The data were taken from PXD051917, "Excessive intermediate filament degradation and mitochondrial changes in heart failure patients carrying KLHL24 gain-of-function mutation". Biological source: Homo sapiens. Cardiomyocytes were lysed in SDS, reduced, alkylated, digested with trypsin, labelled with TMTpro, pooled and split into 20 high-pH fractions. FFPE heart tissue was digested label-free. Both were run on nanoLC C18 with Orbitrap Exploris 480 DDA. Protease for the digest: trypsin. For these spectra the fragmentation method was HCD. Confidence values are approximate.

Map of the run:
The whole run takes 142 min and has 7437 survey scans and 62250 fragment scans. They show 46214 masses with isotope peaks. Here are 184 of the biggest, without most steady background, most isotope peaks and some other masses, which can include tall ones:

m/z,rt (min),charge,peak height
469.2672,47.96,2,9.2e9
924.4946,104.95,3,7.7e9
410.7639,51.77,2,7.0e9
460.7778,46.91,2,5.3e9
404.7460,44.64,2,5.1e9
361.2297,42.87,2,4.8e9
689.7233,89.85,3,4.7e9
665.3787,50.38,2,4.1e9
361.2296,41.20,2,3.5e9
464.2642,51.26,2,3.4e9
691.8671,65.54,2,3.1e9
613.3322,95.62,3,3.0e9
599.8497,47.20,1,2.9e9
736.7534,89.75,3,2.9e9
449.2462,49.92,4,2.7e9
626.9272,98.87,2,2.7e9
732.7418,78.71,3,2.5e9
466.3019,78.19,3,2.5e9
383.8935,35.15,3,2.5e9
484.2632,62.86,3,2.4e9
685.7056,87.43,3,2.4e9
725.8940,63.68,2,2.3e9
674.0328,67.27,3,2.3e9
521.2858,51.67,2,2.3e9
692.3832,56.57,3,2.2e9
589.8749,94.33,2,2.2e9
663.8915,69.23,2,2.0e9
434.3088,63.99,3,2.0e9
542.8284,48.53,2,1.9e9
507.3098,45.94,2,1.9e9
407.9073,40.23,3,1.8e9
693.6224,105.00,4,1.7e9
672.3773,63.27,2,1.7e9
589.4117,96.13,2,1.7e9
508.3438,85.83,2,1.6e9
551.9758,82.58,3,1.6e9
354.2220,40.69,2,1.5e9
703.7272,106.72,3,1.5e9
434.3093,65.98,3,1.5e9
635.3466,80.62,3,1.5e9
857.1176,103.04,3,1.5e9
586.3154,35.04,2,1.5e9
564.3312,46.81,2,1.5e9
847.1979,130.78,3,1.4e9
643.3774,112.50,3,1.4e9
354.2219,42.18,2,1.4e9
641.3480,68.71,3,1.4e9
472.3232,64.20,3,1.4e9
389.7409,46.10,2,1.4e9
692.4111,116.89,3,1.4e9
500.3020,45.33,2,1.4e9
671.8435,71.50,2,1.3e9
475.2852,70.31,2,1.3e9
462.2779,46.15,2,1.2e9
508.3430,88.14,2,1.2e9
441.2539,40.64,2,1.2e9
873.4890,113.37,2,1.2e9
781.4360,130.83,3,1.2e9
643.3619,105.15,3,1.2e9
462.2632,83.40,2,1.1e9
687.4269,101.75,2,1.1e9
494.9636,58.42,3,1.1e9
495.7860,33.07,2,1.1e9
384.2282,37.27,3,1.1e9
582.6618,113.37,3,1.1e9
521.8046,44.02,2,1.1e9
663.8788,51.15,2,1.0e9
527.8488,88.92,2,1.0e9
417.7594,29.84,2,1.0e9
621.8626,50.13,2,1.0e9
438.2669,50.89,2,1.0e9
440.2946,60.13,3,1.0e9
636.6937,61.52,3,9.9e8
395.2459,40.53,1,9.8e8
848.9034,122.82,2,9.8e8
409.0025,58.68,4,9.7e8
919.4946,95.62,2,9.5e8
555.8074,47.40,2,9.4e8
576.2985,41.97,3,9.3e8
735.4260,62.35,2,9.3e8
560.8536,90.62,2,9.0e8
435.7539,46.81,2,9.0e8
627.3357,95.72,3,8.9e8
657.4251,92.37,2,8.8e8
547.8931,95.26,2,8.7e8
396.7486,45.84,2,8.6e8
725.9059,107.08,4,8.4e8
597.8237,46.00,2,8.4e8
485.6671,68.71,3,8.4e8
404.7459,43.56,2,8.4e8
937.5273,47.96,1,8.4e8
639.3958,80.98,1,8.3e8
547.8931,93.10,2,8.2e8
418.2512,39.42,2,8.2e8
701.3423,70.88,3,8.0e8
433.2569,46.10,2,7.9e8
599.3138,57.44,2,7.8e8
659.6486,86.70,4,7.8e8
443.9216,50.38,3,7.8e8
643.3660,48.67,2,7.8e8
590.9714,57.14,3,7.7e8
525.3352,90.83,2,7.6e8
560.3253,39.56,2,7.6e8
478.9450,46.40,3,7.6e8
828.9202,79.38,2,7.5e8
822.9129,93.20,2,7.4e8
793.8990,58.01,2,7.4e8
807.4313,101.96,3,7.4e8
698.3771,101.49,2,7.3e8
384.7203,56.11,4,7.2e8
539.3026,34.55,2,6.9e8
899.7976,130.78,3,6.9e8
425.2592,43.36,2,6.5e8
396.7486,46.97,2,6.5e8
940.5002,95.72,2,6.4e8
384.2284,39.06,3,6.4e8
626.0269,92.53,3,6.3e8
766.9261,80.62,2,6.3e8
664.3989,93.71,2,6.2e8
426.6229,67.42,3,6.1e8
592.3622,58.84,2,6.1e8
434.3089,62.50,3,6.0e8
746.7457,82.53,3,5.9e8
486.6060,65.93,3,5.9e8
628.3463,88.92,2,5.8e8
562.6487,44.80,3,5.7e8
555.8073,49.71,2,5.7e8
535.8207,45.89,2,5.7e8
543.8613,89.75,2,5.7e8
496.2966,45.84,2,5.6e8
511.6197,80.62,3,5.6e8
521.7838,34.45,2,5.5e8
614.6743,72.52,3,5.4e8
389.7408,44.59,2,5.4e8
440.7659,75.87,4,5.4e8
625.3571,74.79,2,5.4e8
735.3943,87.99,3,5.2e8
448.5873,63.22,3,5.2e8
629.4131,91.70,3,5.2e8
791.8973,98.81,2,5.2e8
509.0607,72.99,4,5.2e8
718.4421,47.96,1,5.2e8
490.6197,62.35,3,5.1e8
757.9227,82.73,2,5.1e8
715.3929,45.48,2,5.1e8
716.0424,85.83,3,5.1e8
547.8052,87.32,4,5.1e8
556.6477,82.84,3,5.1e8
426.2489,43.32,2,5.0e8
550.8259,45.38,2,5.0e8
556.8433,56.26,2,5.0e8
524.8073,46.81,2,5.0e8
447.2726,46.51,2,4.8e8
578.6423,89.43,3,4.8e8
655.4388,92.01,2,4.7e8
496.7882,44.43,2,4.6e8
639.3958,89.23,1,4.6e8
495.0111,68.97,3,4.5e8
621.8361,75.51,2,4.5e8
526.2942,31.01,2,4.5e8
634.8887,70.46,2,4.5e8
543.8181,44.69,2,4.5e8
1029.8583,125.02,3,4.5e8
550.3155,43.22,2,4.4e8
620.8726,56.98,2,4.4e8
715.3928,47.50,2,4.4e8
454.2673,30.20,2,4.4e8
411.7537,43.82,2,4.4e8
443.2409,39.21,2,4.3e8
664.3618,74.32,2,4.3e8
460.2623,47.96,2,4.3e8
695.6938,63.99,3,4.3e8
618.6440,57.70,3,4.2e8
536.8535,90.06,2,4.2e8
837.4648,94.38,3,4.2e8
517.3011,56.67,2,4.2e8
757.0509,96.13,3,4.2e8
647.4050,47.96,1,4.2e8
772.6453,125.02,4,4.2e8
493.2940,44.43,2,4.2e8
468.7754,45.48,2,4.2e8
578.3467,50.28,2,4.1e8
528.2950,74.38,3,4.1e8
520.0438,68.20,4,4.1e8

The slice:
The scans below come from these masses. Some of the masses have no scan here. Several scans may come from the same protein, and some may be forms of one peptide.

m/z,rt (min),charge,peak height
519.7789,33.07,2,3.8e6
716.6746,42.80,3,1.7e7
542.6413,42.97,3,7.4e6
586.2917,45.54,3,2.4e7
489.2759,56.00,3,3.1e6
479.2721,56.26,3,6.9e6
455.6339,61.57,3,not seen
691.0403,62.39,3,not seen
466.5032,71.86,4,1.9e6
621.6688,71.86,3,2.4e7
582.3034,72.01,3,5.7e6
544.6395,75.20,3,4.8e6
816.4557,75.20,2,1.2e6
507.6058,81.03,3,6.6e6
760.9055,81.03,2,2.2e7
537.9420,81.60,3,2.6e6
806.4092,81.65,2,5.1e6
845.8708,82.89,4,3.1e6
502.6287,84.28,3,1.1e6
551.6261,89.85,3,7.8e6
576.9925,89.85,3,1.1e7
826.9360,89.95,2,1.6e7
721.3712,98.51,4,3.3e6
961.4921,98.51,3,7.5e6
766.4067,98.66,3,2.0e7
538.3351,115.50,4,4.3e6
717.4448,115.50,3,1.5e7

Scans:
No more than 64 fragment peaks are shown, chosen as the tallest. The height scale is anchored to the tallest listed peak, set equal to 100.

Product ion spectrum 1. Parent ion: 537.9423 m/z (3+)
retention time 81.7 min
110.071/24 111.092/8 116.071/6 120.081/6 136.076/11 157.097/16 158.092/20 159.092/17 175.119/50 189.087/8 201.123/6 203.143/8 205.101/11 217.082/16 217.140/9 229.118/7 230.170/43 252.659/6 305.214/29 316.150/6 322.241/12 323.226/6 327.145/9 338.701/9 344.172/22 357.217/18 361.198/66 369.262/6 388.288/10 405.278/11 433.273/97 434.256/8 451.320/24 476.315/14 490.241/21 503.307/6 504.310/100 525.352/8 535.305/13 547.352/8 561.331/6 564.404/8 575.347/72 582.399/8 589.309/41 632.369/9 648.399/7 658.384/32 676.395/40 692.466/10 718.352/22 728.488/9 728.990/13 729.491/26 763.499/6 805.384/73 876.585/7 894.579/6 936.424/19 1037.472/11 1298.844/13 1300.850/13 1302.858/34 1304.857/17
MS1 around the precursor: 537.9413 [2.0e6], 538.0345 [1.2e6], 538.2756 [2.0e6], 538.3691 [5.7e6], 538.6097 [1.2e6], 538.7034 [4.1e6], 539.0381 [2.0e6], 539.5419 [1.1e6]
Interpreted peaks: 175.12 y1, 361.20 y2, 490.24 y3, 589.31 y4, 718.35 y5, 805.38 y6, 936.42 y7, 1037.47 y8, 433.27 b1, 504.31 b2, 575.35 b3, 676.40 b4, 158.09 y1-NH3, 344.17 y2-NH3, 658.38 b4-H2O, 405.28 a1, 476.32 a2, 547.35 a3, 648.40 a4, 189.09 internal SE-CO, 201.12 internal EV-CO, 217.08 internal SE, 229.12 internal EV, 316.15 internal SEV, 159.09 immonium W, 305.21 tag ion
Candidates, best first:
  [+304.2071]-QAATMSEVEWR, probability 99%
Protein: Signal recognition particle subunit SRP68 (SRP68, Q9UHB9)

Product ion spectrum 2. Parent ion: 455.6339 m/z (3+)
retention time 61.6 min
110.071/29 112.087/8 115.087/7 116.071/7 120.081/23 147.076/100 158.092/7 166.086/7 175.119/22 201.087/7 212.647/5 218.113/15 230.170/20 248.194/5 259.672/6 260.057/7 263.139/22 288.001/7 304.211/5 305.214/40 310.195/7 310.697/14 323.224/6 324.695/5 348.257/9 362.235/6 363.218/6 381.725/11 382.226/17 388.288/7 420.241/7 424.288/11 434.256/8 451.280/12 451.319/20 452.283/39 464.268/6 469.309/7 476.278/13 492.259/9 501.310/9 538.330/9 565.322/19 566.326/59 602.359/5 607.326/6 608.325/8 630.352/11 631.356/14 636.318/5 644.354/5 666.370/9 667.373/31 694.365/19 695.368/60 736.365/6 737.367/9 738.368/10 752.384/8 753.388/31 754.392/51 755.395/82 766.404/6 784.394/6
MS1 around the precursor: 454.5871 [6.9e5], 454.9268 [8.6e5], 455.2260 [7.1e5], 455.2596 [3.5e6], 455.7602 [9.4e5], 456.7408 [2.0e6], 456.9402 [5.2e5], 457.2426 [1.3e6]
Interpreted peaks: no assignments
Candidates, best first: no reliable match

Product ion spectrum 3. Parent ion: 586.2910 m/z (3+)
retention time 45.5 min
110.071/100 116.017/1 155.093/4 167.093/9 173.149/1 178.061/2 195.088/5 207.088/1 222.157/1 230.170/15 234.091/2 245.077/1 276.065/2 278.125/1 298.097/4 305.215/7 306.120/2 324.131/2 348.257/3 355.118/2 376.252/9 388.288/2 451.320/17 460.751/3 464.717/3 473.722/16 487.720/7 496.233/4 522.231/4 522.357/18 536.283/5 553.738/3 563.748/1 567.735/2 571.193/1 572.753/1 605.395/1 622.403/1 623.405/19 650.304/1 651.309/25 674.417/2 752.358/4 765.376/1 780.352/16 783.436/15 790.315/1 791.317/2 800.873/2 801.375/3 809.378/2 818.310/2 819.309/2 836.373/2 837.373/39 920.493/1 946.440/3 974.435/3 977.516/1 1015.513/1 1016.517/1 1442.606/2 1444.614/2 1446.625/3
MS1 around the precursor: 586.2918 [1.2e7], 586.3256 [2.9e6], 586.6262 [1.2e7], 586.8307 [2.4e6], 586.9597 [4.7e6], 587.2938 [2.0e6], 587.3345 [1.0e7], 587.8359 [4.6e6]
Interpreted peaks: 451.32 y1, 522.36 y2, 623.41 y3, 783.44 y4, 920.49 y5, 460.75 y5^2+, 977.52 y6, 376.25 b1, 536.28 b2, 651.31 b3, 780.35 b4, 837.37 b5, 974.44 b6, 487.72 b6^2+, 567.74 b7^2+, 605.40 y3-H2O, 348.26 a1, 752.36 a4, 809.38 a5, 946.44 a6, 167.09 internal GH-CO, 195.09 internal GH, 245.08 internal DE, 276.07 internal C[+57.0215]D, 298.10 internal HC[+57.0215], 306.12 internal EGH-H2O, 324.13 internal EGH, 355.12 internal GHC[+57.0215], 110.07 immonium H, 305.22 tag ion
Candidates, best first:
  [+304.2071]-AC[+57.0215]DEGHC[+57.0215]TAK[+304.2071], probability 99%
Protein: Isovaleryl-CoA dehydrogenase, mitochondrial (IVD, P26440)

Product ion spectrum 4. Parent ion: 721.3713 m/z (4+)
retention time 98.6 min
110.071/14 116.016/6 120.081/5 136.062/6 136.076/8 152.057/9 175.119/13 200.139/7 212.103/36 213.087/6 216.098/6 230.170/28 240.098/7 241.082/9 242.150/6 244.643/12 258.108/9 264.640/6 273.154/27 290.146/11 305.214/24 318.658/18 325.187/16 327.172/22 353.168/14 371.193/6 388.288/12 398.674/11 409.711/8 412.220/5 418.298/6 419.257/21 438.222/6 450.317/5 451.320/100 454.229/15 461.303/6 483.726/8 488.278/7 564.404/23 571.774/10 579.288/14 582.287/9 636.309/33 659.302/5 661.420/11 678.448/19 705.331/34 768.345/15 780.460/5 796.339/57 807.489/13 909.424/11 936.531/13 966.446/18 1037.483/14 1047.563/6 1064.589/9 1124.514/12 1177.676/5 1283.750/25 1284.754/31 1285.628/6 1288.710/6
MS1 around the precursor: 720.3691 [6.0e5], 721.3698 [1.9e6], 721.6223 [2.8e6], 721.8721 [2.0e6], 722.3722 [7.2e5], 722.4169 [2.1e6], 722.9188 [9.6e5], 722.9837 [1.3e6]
Interpreted peaks: 451.32 y1, 564.40 y2, 678.45 y3, 807.49 y4, 936.53 y5, 1064.59 y6, 1177.68 y7, 419.26 b1, 579.29 b2, 636.31 b3, 796.34 b4, 909.42 b5, 966.45 b6, 1037.48 b7, 1124.51 b8, 661.42 y3-NH3, 1047.56 y6-NH3, 1288.71 y8-NH3, 768.35 a4, 212.10 internal PN, 216.10 internal GAS, 240.10 internal EQ-H2O, 242.15 internal QL, 258.11 internal EQ, 325.19 internal PNL, 371.19 internal LEQ, 412.22 internal SPNL, 454.23 internal PNLE, 582.29 internal PNLEQ, 305.21 tag ion
Candidates, best first:
  [+304.2071]-NC[+57.0215]GC[+57.0215]LGASPNLEQLQEENLK[+304.2071], probability 99%
Protein: Arginine--tRNA ligase, cytoplasmic (RARS1, P54136)

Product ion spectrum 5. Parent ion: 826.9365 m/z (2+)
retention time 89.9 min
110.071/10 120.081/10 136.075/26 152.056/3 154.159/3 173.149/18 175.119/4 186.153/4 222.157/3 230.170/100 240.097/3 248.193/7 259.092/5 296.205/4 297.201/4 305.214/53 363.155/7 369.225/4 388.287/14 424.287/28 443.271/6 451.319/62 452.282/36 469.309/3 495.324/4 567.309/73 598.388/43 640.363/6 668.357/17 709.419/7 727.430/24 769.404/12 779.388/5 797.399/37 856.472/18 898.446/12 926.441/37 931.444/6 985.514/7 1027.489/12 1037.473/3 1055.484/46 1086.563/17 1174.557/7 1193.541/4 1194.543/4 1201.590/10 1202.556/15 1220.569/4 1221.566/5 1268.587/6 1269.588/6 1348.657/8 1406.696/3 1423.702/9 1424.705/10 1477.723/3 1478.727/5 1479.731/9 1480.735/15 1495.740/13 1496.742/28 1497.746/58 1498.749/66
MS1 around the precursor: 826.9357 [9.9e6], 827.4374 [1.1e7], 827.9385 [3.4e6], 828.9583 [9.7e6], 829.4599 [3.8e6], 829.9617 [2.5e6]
Interpreted peaks: 451.32 y1, 598.39 y2, 727.43 y3, 856.47 y4, 985.51 y5, 1086.56 y6, 1201.59 y7, 452.28 b1, 567.31 b2, 668.36 b3, 797.40 b4, 926.44 b5, 1055.48 b6, 1202.56 b7, 709.42 y3-H2O, 779.39 b4-H2O, 1037.47 b6-H2O, 424.29 a1, 640.36 a3, 769.40 a4, 898.45 a5, 1027.49 a6, 1174.56 a7, 259.09 internal EE, 120.08 immonium F, 305.21 tag ion
Candidates, best first:
  [+304.2071]-FDTEEEFK[+304.2071], probability 99%
Protein: Arginine--tRNA ligase, cytoplasmic (RARS1, P54136)

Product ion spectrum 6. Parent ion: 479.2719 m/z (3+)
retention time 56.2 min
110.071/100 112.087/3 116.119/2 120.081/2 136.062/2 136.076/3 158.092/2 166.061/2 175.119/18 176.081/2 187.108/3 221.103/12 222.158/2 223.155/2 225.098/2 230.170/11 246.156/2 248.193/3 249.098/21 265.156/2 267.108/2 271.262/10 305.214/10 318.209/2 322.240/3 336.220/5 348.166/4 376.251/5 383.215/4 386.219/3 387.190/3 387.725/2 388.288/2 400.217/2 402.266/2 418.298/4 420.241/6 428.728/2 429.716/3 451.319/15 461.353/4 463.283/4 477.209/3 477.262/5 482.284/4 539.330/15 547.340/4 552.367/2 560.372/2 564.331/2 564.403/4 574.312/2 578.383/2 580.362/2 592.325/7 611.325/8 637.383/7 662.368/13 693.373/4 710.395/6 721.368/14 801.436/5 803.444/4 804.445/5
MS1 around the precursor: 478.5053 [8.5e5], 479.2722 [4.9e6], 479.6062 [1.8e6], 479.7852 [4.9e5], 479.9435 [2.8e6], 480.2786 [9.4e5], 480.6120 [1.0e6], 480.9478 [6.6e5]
Interpreted peaks: 451.32 y1, 580.36 y2, 637.38 y3, 387.73 y4^2+, 418.30 b1, 547.34 b2, 662.37 b3, 400.22 b4^2+, 428.73 b5^2+, 110.07 immonium H, 305.21 tag ion
Candidates, best first:
  [+304.2071]-LEDHGEK[+304.2071], probability 99%
Protein: Ecto-ADP-ribosyltransferase 3 (ART3, Q13508)

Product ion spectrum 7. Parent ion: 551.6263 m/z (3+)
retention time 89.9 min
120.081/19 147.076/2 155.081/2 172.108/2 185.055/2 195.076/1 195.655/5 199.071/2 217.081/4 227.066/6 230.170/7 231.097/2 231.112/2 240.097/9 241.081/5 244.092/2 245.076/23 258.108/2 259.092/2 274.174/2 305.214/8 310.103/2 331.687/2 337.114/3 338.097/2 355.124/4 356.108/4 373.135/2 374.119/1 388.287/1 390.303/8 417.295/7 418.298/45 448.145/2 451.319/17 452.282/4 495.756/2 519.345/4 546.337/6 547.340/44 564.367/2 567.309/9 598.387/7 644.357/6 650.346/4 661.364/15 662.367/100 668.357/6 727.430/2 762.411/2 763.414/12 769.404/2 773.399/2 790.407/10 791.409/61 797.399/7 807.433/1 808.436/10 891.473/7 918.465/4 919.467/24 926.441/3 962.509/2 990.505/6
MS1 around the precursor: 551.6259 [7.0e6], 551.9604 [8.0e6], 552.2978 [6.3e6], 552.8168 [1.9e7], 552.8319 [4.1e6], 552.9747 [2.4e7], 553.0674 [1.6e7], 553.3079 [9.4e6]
The same neutral mass as scan 5, at another charge and at about the same time. Shared peaks include that scan's b1, b2, b3, b4, b5, y1, y2 and y3.
Interpreted peaks: 451.32 y1, 598.39 y2, 727.43 y3, 452.28 b1, 567.31 b2, 668.36 b3, 797.40 b4, 926.44 b5, 650.35 b3-H2O, 769.40 a4, 120.08 immonium F, 305.21 tag ion
Candidates, best first:
  [+304.2071]-FDTEEEFK[+304.2071], probability 90%
Protein: Arginine--tRNA ligase, cytoplasmic (RARS1, P54136)

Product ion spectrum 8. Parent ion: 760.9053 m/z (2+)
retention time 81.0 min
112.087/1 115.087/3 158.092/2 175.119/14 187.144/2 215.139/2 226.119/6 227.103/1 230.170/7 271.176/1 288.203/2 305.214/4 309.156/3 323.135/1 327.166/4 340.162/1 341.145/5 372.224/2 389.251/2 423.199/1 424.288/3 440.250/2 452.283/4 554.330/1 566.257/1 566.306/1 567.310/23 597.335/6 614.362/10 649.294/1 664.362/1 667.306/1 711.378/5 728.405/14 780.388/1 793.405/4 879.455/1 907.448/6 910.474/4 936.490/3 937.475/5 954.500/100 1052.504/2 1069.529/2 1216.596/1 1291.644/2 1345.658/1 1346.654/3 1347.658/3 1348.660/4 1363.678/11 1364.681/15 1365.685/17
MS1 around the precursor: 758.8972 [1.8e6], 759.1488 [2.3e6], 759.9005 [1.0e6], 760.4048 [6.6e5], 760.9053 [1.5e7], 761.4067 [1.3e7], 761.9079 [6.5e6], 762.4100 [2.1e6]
Interpreted peaks: 175.12 y1, 288.20 y2, 389.25 y3, 614.36 y5, 728.41 y6, 954.50 y8, 1069.53 y9, 452.28 b1, 567.31 b2, 664.36 b3, 793.41 b4, 907.45 b5, 158.09 y1-NH3, 271.18 y2-NH3, 372.22 y3-NH3, 597.34 y5-NH3, 711.38 y6-NH3, 936.49 y8-H2O, 937.48 y8-NH3, 1052.50 y9-NH3, 424.29 a1, 879.46 a5, 187.14 internal TL-CO, 215.14 internal TL, 226.12 internal PQ, 227.10 internal PE, 309.16 internal PQT-H2O, 323.14 internal PEN-H2O, 327.17 internal PQT, 340.16 internal NPQ, 341.15 internal PEN, 440.25 internal PQTL, 566.26 internal PENPQ, 667.31 internal PENPQT, 112.09 immonium R-NH3, 305.21 tag ion
Candidates, best first:
  [+304.2071]-FDPENPQTLR, probability 99%
Protein: RNA-binding protein with multiple splicing 2 (RBPMS2, Q6ZRY4)

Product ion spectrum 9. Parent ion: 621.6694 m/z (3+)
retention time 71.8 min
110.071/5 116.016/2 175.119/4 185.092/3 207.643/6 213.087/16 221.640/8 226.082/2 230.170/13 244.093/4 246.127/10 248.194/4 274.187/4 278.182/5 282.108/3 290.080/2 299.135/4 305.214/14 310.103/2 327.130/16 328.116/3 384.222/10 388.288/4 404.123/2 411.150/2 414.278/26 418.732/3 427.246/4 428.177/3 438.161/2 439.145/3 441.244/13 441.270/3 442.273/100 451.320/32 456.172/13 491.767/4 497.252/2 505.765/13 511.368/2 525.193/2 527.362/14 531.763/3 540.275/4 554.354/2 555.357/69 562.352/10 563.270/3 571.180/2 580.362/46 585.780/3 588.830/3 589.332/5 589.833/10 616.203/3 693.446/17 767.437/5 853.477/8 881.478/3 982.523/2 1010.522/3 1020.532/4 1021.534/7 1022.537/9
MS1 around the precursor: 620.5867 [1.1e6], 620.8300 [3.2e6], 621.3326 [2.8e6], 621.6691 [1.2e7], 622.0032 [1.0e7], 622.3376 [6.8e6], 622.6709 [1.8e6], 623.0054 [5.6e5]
Interpreted peaks: 451.32 y1, 580.36 y2, 693.45 y3, 853.48 y4, 427.25 y4^2+, 982.52 y5, 491.77 y5^2+, 442.27 b1, 221.64 b1^2+, 555.36 b2, 278.18 b2^2+, 767.44 b4, 384.22 b4^2+, 881.48 b5, 441.24 b5^2+, 1010.52 b6, 505.77 b6^2+, 585.78 b7^2+, 562.35 y2-H2O, 418.73 y4-NH3^2+, 540.28 y6-NH3^2+, 497.25 b6-NH3^2+, 414.28 a1, 527.36 a2, 185.09 internal PD-CO, 213.09 internal PD, 226.08 internal NE-H2O, 244.09 internal NE, 290.08 internal EC[+57.0215], 327.13 internal PDN, 404.12 internal NEC[+57.0215], 456.17 internal PDNE, 616.20 internal PDNEC[+57.0215], 110.07 immonium H, 305.21 tag ion
Candidates, best first:
  [+304.2071]-HLPDNEC[+57.0215]IEK[+304.2071], probability 99%
Protein: Arginine--tRNA ligase, cytoplasmic (RARS1, P54136)

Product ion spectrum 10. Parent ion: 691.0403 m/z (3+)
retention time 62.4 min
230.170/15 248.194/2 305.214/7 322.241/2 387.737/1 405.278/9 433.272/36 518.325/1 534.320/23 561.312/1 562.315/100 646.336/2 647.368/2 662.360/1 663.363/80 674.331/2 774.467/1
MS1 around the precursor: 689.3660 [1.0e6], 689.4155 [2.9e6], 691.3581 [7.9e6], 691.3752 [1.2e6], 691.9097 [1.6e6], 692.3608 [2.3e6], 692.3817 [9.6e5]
Interpreted peaks: 774.47 y4, 387.74 y4^2+, 305.21 tag ion
Candidates, best first:
  [+304.2071]-GPQDGNQQPAPPEK[+304.2071], probability 60%
Protein: Pleckstrin homology domain-containing family O member 1 (PLEKHO1, Q53GL0), if the peptide is right

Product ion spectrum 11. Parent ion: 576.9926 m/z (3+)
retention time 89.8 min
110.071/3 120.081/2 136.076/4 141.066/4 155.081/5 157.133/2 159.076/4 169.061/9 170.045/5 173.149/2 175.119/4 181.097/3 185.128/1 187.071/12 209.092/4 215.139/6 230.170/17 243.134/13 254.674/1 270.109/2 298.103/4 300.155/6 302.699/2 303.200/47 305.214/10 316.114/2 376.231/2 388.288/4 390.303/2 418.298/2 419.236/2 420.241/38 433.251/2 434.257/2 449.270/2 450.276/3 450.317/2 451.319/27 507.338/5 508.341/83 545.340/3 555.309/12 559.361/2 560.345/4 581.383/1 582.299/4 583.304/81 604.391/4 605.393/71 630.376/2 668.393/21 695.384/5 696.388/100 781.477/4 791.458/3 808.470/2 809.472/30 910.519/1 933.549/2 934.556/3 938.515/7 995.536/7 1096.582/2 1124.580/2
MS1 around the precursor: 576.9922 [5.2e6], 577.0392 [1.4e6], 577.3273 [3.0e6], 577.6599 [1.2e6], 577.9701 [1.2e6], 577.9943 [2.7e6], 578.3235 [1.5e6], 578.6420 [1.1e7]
Interpreted peaks: 451.32 y1, 508.34 y2, 254.67 y2^2+, 605.39 y3, 303.20 y3^2+, 791.46 y5, 420.24 b1, 583.30 b2, 696.39 b3, 809.47 b4, 938.52 b5, 995.54 b6, 1124.58 b7, 555.31 a2, 668.39 a3, 781.48 a4, 910.52 a5, 1096.58 a7, 155.08 internal PG, 159.08 internal EG-CO, 169.06 internal EG-H2O, 187.07 internal EG, 215.14 internal LE-CO, 243.13 internal LE, 298.10 internal EGE-H2O, 300.16 internal LEG, 316.11 internal EGE, 136.08 immonium Y, 305.21 tag ion
Candidates, best first:
  [+304.2071]-DYILEGEPGK[+304.2071], probability 99%
Protein: Signal recognition particle subunit SRP68 (SRP68, Q9UHB9)

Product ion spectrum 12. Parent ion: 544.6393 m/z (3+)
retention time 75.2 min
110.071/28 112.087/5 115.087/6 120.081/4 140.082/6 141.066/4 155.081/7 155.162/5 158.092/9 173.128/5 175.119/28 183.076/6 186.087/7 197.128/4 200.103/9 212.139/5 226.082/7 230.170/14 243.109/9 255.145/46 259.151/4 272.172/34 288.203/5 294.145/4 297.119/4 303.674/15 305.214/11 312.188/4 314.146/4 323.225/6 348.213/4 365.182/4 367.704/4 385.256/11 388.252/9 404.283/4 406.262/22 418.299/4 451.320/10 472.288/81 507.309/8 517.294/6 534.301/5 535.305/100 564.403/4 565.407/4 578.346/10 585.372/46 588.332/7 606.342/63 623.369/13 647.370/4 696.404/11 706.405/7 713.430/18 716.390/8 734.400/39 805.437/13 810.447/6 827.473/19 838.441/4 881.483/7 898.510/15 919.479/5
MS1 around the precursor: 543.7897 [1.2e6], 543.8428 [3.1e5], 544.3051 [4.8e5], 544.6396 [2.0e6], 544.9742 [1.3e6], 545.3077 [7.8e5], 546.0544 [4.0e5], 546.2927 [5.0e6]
Interpreted peaks: 175.12 y1, 272.17 y2, 385.26 y3, 472.29 y4, 585.37 y5, 713.43 y6, 827.47 y7, 898.51 y8, 406.26 b1, 535.31 b2, 606.34 b3, 734.40 b4, 805.44 b5, 919.48 b6, 158.09 y1-NH3, 255.15 y2-NH3, 696.40 y6-NH3, 348.21 y6-H2O^2+, 810.45 y7-NH3, 881.48 y8-NH3, 517.29 b2-H2O, 588.33 b3-H2O, 716.39 b4-H2O, 507.31 a2, 578.35 a3, 706.41 a4, 186.09 internal AN, 200.10 internal AQ, 243.11 internal NQ, 314.15 internal QAN, 112.09 immonium R-NH3, 305.21 tag ion
Candidates, best first:
  [+304.2071]-TEAQANQISLPR, probability 99%
Protein: COMM domain-containing protein 9 (COMMD9, Q9P000)

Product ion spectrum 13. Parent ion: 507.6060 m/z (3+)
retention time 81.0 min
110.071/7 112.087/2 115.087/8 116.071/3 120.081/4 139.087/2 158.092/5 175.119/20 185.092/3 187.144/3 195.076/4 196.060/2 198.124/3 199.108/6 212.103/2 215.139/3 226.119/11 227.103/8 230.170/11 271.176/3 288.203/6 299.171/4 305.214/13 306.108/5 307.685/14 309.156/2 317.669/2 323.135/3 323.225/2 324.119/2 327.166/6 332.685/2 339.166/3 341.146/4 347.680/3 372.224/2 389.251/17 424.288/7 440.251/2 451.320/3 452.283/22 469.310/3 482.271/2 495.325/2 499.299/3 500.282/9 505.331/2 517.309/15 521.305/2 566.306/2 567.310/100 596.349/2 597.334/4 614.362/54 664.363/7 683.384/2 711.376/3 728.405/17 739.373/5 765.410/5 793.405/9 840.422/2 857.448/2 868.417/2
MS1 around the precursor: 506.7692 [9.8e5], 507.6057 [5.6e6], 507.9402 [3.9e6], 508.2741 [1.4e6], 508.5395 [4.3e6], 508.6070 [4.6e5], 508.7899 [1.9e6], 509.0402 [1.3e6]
The same neutral mass as scan 8, in a different charge state and at about the same time. The peaks in common include scan 8's b2, b3, b4, y1, y2, y3, y5 and y6.
Interpreted peaks: 175.12 y1, 288.20 y2, 389.25 y3, 517.31 y4, 614.36 y5, 307.69 y5^2+, 728.41 y6, 857.45 y7, 452.28 b1, 567.31 b2, 664.36 b3, 793.41 b4, 158.09 y1-NH3, 271.18 y2-NH3, 372.22 y3-NH3, 499.30 y4-H2O, 500.28 y4-NH3, 596.35 y5-H2O, 597.33 y5-NH3, 299.17 y5-NH3^2+, 711.38 y6-NH3, 840.42 y7-NH3, 424.29 a1, 765.41 a4, 187.14 internal TL-CO, 198.12 internal PQ-CO, 199.11 internal PE-CO, 212.10 internal NP, 215.14 internal TL, 226.12 internal PQ, 227.10 internal PE, 309.16 internal PQT-H2O, 323.14 internal PEN-H2O, 327.17 internal PQT, 341.15 internal PEN, 440.25 internal PQTL, 112.09 immonium R-NH3, 120.08 immonium F, 305.21 tag ion
Candidates, best first:
  [+304.2071]-FDPENPQTLR, probability 99%
Protein: RNA-binding protein with multiple splicing 2 (RBPMS2, Q6ZRY4)

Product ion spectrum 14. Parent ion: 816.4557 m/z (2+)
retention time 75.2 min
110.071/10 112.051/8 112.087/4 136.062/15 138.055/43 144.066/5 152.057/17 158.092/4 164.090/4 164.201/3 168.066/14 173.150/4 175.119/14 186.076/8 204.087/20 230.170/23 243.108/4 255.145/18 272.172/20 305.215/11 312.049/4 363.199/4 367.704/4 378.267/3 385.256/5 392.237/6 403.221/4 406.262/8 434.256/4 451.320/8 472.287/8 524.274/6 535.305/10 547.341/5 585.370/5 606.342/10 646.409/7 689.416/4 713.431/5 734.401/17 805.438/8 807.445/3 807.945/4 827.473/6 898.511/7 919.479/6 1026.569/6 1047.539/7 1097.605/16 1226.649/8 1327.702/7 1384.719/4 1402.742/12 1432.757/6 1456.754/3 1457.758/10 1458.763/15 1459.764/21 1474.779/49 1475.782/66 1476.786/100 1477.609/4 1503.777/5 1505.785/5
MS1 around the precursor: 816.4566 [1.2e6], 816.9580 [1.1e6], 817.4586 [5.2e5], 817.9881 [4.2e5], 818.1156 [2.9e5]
The same neutral mass as scan 12, in a different charge state and at about the same time. The peaks in common include scan 12's y1, y2, y3, y4, y5, y6, y7 and y8.
Interpreted peaks: 175.12 y1, 272.17 y2, 385.26 y3, 472.29 y4, 585.37 y5, 713.43 y6, 827.47 y7, 898.51 y8, 1026.57 y9, 1097.61 y10, 1226.65 y11, 406.26 b1, 535.31 b2, 606.34 b3, 734.40 b4, 805.44 b5, 919.48 b6, 1047.54 b7, 158.09 y1-NH3, 255.15 y2-NH3, 378.27 a1, 807.45 prec-H2O^2+, 807.95 prec-NH3^2+, 112.09 immonium R-NH3, 305.22 tag ion
Candidates, best first:
  [+304.2071]-TEAQANQISLPR, probability 99%
Protein: COMM domain-containing protein 9 (COMMD9, Q9P000)

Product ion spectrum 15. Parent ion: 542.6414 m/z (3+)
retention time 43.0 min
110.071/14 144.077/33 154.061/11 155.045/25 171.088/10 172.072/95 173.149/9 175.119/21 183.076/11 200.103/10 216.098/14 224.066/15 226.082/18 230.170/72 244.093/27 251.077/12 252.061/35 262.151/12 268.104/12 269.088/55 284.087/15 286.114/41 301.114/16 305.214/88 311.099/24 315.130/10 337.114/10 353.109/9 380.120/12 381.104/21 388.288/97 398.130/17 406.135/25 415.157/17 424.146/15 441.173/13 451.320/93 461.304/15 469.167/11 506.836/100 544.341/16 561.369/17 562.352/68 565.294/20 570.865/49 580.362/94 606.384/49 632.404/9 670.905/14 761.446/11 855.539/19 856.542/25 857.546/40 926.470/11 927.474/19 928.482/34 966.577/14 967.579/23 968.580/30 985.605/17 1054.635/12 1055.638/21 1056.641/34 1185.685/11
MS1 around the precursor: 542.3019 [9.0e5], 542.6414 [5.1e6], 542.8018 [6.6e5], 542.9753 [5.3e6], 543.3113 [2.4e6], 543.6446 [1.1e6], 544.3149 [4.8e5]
Interpreted peaks: 451.32 y1, 580.36 y2, 506.84 y3^2+, 570.87 y4^2+, 606.38 y5^2+, 670.91 y6^2+, 172.07 b2, 286.11 b3, 415.16 b4, 562.35 y2-H2O, 154.06 b2-H2O, 155.05 b2-NH3, 268.10 b3-H2O, 269.09 b3-NH3, 398.13 b4-NH3, 469.17 b5-NH3, 144.08 a2, 200.10 internal AQ, 216.10 internal NE-CO, 226.08 internal NE-H2O, 244.09 internal NE, 301.11 internal GNE, 315.13 internal NEA, 561.37 internal QK[+304.2071], 632.40 internal AQK[+304.2071], 761.45 internal EAQK[+304.2071], 305.21 tag ion
Candidates, best first:
  NGNEAQK[+304.2071]EK[+304.2071], probability 99%
Protein: Isovaleryl-CoA dehydrogenase, mitochondrial (IVD, P26440)

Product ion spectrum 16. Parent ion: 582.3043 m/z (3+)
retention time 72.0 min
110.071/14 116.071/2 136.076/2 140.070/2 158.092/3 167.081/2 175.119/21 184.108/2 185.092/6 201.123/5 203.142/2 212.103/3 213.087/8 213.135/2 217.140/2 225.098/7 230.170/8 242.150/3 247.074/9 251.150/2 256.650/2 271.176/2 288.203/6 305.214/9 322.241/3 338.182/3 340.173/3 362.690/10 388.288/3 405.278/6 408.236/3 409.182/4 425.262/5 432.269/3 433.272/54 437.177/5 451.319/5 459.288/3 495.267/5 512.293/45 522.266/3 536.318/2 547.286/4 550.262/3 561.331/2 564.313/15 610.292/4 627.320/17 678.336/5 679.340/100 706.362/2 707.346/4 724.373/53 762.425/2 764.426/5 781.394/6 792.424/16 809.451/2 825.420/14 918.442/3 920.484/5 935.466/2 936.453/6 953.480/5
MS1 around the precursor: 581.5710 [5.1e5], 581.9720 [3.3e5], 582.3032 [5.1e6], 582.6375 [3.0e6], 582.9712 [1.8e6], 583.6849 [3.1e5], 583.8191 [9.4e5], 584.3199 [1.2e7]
Interpreted peaks: 175.12 y1, 288.20 y2, 425.26 y3, 213.14 y3^2+, 512.29 y4, 256.65 y4^2+, 627.32 y5, 724.37 y6, 362.69 y6^2+, 825.42 y7, 953.48 y8, 433.27 b1, 564.31 b2, 679.34 b3, 792.42 b4, 920.48 b5, 158.09 y1-NH3, 271.18 y2-NH3, 408.24 y3-NH3, 495.27 y4-NH3, 610.29 y5-NH3, 706.36 y6-H2O, 707.35 y6-NH3, 935.47 y8-H2O, 936.45 y8-NH3, 547.29 b2-NH3, 405.28 a1, 536.32 a2, 764.43 a4, 185.09 internal PD-CO, 213.09 internal PD, 225.10 internal SH, 242.15 internal LQ, 247.07 internal MD, 251.15 internal HL, 338.18 internal SHL, 437.18 internal PDSH, 550.26 internal PDSHL, 110.07 immonium H, 305.21 tag ion
Candidates, best first:
  [+304.2071]-QMDLQTPDSHLR, probability 99%
Protein: Pleckstrin homology domain-containing family O member 1 (PLEKHO1, Q53GL0)

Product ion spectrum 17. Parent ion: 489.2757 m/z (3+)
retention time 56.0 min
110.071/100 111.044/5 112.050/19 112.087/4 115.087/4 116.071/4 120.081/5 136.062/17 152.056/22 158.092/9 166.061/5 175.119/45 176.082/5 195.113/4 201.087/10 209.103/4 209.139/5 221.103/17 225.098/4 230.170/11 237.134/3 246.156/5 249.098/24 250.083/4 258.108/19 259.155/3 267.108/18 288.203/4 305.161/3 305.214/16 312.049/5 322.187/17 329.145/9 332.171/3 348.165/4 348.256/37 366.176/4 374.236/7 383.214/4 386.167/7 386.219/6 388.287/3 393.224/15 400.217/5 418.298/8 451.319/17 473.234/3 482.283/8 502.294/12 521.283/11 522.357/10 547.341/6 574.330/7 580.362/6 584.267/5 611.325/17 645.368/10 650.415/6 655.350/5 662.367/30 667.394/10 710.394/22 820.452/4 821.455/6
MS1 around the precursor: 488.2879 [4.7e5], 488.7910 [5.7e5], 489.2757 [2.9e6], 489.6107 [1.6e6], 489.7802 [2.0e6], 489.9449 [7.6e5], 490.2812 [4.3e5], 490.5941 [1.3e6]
Interpreted peaks: 451.32 y1, 580.36 y2, 667.39 y3, 418.30 b1, 547.34 b2, 662.37 b3, 400.22 b4^2+, 110.07 immonium H, 305.21 tag ion
Candidates, best first:
  [+304.2071]-LEDHSEK[+304.2071], probability 99%
Protein: Ecto-ADP-ribosyltransferase 3 (ART3, Q13508)

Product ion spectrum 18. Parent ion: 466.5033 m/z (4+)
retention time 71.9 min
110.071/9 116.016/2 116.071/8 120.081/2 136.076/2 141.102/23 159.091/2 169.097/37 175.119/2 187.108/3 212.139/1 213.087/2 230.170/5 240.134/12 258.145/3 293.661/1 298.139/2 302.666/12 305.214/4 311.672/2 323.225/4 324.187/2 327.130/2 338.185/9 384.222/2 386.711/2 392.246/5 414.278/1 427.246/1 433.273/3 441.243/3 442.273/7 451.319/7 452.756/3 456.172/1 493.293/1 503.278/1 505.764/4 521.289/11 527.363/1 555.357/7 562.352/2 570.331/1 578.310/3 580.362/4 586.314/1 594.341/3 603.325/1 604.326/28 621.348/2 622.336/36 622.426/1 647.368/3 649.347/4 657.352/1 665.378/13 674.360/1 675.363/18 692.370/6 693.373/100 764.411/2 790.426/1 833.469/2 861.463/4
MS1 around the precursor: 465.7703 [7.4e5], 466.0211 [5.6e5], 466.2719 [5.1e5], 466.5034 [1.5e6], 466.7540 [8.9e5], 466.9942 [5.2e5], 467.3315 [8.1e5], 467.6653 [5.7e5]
The same neutral mass as scan 9, at another charge and at about the same time. The peaks in common include scan 9's b1, b2, b4^2+, b5^2+, b6^2+, y1, y2 and y4^2+.
Interpreted peaks: 451.32 y1, 580.36 y2, 427.25 y4^2+, 442.27 b1, 555.36 b2, 384.22 b4^2+, 441.24 b5^2+, 505.76 b6^2+, 562.35 y2-H2O, 414.28 a1, 527.36 a2, 110.07 immonium H, 305.21 tag ion
Candidates, best first:
  [+304.2071]-HLPDNEC[+57.0215]IEK[+304.2071], probability 90%
Protein: Arginine--tRNA ligase, cytoplasmic (RARS1, P54136)

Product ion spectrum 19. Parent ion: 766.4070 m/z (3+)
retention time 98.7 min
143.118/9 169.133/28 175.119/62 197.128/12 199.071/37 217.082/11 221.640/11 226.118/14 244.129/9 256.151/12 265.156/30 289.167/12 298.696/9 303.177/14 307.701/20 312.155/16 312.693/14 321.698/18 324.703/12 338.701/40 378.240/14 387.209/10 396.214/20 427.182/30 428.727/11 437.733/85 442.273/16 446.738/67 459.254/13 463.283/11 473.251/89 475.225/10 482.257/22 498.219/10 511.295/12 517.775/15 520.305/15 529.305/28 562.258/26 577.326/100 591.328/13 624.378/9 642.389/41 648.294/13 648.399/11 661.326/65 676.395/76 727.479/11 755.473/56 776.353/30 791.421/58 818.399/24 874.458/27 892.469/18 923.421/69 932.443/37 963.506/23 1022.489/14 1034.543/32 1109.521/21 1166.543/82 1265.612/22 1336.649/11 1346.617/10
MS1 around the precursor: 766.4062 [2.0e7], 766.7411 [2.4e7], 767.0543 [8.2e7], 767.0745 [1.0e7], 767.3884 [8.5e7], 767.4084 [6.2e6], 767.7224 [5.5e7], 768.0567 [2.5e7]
Interpreted peaks: 175.12 y1, 303.18 y2, 648.29 y5, 818.40 y7, 932.44 y8, 1346.62 y12, 442.27 b1, 221.64 b1^2+, 529.31 b2, 265.16 b2^2+, 642.39 b3, 321.70 b3^2+, 755.47 b4, 378.24 b4^2+, 591.33 b8^2+, 511.30 b2-H2O, 256.15 b2-H2O^2+, 624.38 b3-H2O, 312.69 b3-H2O^2+, 727.48 a4, 312.16 internal PVD, 427.18 internal PVDD, 498.22 internal PVDDA
Candidates, best first:
  [+304.2071]-HSLLPVDDAINGLSEEQR, probability 99%
Protein: Isovaleryl-CoA dehydrogenase, mitochondrial (IVD, P26440)

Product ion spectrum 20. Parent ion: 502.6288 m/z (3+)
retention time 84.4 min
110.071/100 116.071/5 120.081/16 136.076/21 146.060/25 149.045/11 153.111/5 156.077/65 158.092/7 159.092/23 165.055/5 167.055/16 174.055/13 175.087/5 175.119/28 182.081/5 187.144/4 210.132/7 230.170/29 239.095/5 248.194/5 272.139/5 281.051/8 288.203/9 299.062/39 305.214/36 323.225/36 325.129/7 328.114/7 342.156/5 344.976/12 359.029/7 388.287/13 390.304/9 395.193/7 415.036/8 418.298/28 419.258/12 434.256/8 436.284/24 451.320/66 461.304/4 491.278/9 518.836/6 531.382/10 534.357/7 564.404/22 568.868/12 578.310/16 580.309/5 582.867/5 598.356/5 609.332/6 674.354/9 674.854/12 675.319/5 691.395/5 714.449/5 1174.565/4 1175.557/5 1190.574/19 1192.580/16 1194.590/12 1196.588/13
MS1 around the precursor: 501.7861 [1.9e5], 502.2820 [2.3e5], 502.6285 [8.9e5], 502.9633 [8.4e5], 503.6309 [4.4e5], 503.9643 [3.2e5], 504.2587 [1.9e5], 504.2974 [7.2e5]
Interpreted peaks: no assignments
Candidates, best first: no reliable match

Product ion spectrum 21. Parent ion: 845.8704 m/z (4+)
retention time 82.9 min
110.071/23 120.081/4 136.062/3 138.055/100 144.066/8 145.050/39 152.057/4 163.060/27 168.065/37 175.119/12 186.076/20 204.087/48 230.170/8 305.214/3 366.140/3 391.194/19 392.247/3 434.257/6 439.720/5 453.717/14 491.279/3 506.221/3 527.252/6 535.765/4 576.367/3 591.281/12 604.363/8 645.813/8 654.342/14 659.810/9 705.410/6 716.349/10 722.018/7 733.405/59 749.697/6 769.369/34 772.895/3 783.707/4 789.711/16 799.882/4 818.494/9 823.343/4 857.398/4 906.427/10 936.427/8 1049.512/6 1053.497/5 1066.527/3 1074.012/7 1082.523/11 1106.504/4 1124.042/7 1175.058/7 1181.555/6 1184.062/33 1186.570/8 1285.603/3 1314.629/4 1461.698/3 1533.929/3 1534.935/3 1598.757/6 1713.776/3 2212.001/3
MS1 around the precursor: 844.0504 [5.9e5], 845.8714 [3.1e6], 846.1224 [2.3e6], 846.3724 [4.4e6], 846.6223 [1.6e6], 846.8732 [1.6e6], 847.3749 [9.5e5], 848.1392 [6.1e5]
Interpreted peaks: 175.12 y1, 391.19 y3, 506.22 y4, 392.25 b1, 654.34 b3, 769.37 b4, 906.43 b5, 453.72 b5^2+, 1053.50 b6, 527.25 b6^2+, 1181.56 b7, 591.28 b7^2+, 659.81 b8^2+, 716.35 b9^2+, 772.90 b10^2+, 138.06 ox HexNAc fragment, 144.07 ox HexNAc fragment, 168.07 ox HexNAc-2H2O, 186.08 ox HexNAc-H2O, 204.09 ox HexNAc, 366.14 ox HexHexNAc, 722.02 Y0^3+, 789.71 Y1^3+, 857.40 Y2^3+, 1082.52 Y0^2+, 1184.06 Y1^2+, 1285.60 Y2^2+, 110.07 immonium H, 120.08 immonium F, 305.21 tag ion
Candidates, best first:
  [+304.2071]-SFDDHFQHLLN[+1216.4229]DSER, probability 90%
Protein: Glypican-1 (GPC1, P35052)

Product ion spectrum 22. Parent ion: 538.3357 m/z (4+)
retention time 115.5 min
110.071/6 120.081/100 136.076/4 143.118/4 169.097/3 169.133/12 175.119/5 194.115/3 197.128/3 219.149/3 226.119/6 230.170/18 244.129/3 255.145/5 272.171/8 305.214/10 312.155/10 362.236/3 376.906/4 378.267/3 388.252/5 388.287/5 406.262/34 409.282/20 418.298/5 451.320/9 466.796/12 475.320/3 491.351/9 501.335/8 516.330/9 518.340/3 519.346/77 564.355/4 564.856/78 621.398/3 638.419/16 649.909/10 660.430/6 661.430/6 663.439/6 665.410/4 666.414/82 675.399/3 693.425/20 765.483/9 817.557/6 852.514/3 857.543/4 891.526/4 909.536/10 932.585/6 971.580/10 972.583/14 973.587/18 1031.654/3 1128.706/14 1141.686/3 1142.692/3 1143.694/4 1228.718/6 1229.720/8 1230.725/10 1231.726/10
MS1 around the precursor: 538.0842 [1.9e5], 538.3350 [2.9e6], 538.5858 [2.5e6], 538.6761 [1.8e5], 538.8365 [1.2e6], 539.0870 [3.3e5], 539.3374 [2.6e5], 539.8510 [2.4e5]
Interpreted peaks: 175.12 y1, 272.17 y2, 817.56 y4, 409.28 y4^2+, 932.59 y5, 466.80 y5^2+, 1031.65 y6, 516.33 y6^2+, 1128.71 y7, 564.86 y7^2+, 376.91 y7^3+, 621.40 y8^2+, 649.91 y9^2+, 693.43 y10^2+, 406.26 b1, 519.35 b2, 666.41 b3, 765.48 b4, 852.51 b5, 909.54 b6, 255.15 y2-NH3, 501.34 b2-H2O, 891.53 b6-H2O, 378.27 a1, 491.35 a2, 638.42 a3, 169.13 internal PV-CO, 197.13 internal PV, 226.12 internal VSG-H2O, 244.13 internal VSG, 312.16 internal PVD, 857.54 internal PVDIK[+304.2071], 120.08 immonium F, 305.21 tag ion
Candidates, best first:
  [+304.2071]-TLFVSGLPVDIK[+304.2071]PR, probability 99%
Protein: RNA-binding protein with multiple splicing 2 (RBPMS2, Q6ZRY4)

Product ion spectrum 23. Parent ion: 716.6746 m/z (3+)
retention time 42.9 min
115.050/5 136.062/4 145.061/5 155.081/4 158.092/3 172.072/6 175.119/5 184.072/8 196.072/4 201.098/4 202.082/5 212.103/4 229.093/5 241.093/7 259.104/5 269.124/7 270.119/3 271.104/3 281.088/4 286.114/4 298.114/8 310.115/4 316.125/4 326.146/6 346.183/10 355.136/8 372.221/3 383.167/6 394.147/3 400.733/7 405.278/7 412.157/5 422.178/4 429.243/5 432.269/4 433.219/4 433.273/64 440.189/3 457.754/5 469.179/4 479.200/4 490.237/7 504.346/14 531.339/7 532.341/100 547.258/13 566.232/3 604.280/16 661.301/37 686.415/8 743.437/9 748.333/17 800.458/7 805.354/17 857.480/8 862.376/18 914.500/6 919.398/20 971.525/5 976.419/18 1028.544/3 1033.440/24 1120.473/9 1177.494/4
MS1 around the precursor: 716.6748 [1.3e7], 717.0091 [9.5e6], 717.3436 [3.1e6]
Interpreted peaks: 175.12 y1, 346.18 y4, 433.22 y5, 490.24 y6, 547.26 y7, 604.28 y8, 661.30 y9, 748.33 y10, 805.35 y11, 862.38 y12, 919.40 y13, 976.42 y14, 1033.44 y15, 1120.47 y16, 1177.49 y17, 433.27 b1, 532.34 b2, 686.42 b4, 743.44 b5, 800.46 b6, 857.48 b7, 914.50 b8, 971.53 b9, 1028.54 b10, 158.09 y1-NH3, 405.28 a1, 504.35 a2, 115.05 internal GG, 145.06 internal GS, 155.08 internal PG, 172.07 internal GGG, 184.07 internal GGS-H2O, 202.08 internal GGS, 212.10 internal PGG, 229.09 internal GGGG, 259.10 internal GGGS, 269.12 internal PGGG, 326.15 internal PGGGG, 383.17 internal PGGGGG
Candidates, best first:
  [+304.2071]-QVPGGGGGGGSGGGGGSGGGGSGGGR, probability 99%
Protein: Signal recognition particle subunit SRP68 (SRP68, Q9UHB9)

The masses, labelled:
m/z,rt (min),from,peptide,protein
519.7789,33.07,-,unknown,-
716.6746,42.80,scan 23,[+304.2071]-QVPGGGGGGGSGGGGGSGGGGSGGGR,SRP68
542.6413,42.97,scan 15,NGNEAQK[+304.2071]EK[+304.2071],IVD
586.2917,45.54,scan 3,[+304.2071]-AC[+57.0215]DEGHC[+57.0215]TAK[+304.2071],IVD
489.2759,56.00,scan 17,[+304.2071]-LEDHSEK[+304.2071],ART3
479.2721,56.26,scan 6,[+304.2071]-LEDHGEK[+304.2071],ART3
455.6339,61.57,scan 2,unknown,-
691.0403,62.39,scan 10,[+304.2071]-GPQDGNQQPAPPEK[+304.2071] (uncertain),"PLEKHO1, if the peptide is right"
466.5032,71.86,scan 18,[+304.2071]-HLPDNEC[+57.0215]IEK[+304.2071],RARS1
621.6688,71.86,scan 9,[+304.2071]-HLPDNEC[+57.0215]IEK[+304.2071],RARS1
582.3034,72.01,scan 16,[+304.2071]-QMDLQTPDSHLR,PLEKHO1
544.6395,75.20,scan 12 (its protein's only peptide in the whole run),[+304.2071]-TEAQANQISLPR,COMMD9 (rests on one peptide)
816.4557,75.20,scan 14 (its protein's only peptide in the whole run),[+304.2071]-TEAQANQISLPR,COMMD9 (rests on one peptide)
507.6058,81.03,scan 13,[+304.2071]-FDPENPQTLR,RBPMS2
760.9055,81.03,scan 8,[+304.2071]-FDPENPQTLR,RBPMS2
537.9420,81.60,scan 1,[+304.2071]-QAATMSEVEWR,SRP68
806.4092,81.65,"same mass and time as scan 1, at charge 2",[+304.2071]-QAATMSEVEWR,SRP68
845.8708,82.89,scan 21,[+304.2071]-SFDDHFQHLLN[+1216.4229]DSER,GPC1
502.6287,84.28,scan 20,unknown,-
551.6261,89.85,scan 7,[+304.2071]-FDTEEEFK[+304.2071],RARS1
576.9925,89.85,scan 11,[+304.2071]-DYILEGEPGK[+304.2071],SRP68
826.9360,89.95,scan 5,[+304.2071]-FDTEEEFK[+304.2071],RARS1
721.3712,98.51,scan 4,[+304.2071]-NC[+57.0215]GC[+57.0215]LGASPNLEQLQEENLK[+304.2071],RARS1
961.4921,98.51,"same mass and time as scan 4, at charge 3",[+304.2071]-NC[+57.0215]GC[+57.0215]LGASPNLEQLQEENLK[+304.2071],RARS1
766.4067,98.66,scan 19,[+304.2071]-HSLLPVDDAINGLSEEQR,IVD
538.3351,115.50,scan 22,[+304.2071]-TLFVSGLPVDIK[+304.2071]PR,RBPMS2
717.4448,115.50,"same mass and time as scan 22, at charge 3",[+304.2071]-TLFVSGLPVDIK[+304.2071]PR,RBPMS2

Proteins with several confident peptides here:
- Scans 1, 11 and 23: 3 peptides of Signal recognition particle subunit SRP68 (SRP68, Q9UHB9). These scans cover residues 6-31, 289-299 and 363-372 of its 627 residues.
- Scans 3, 15 and 19: 3 peptides of Isovaleryl-CoA dehydrogenase, mitochondrial (IVD, P26440). These scans cover residues 33-50, 143-151 and 349-358 of its 426 residues.
- Scans 4, 5, 7, 9 and 18: 3 peptides of Arginine--tRNA ligase, cytoplasmic (RARS1, P54136). These scans cover residues 31-50, 144-153 and 280-287 of its 660 residues.
- Scans 6 and 17: 2 peptides of Ecto-ADP-ribosyltransferase 3 (ART3, Q13508). These scans cover residues 289-295 and 299-305 of its 389 residues.
- Scans 8, 13 and 22: 2 peptides of RNA-binding protein with multiple splicing 2 (RBPMS2, Q6ZRY4). These scans cover residues 32-45 and 93-102 of its 209 residues.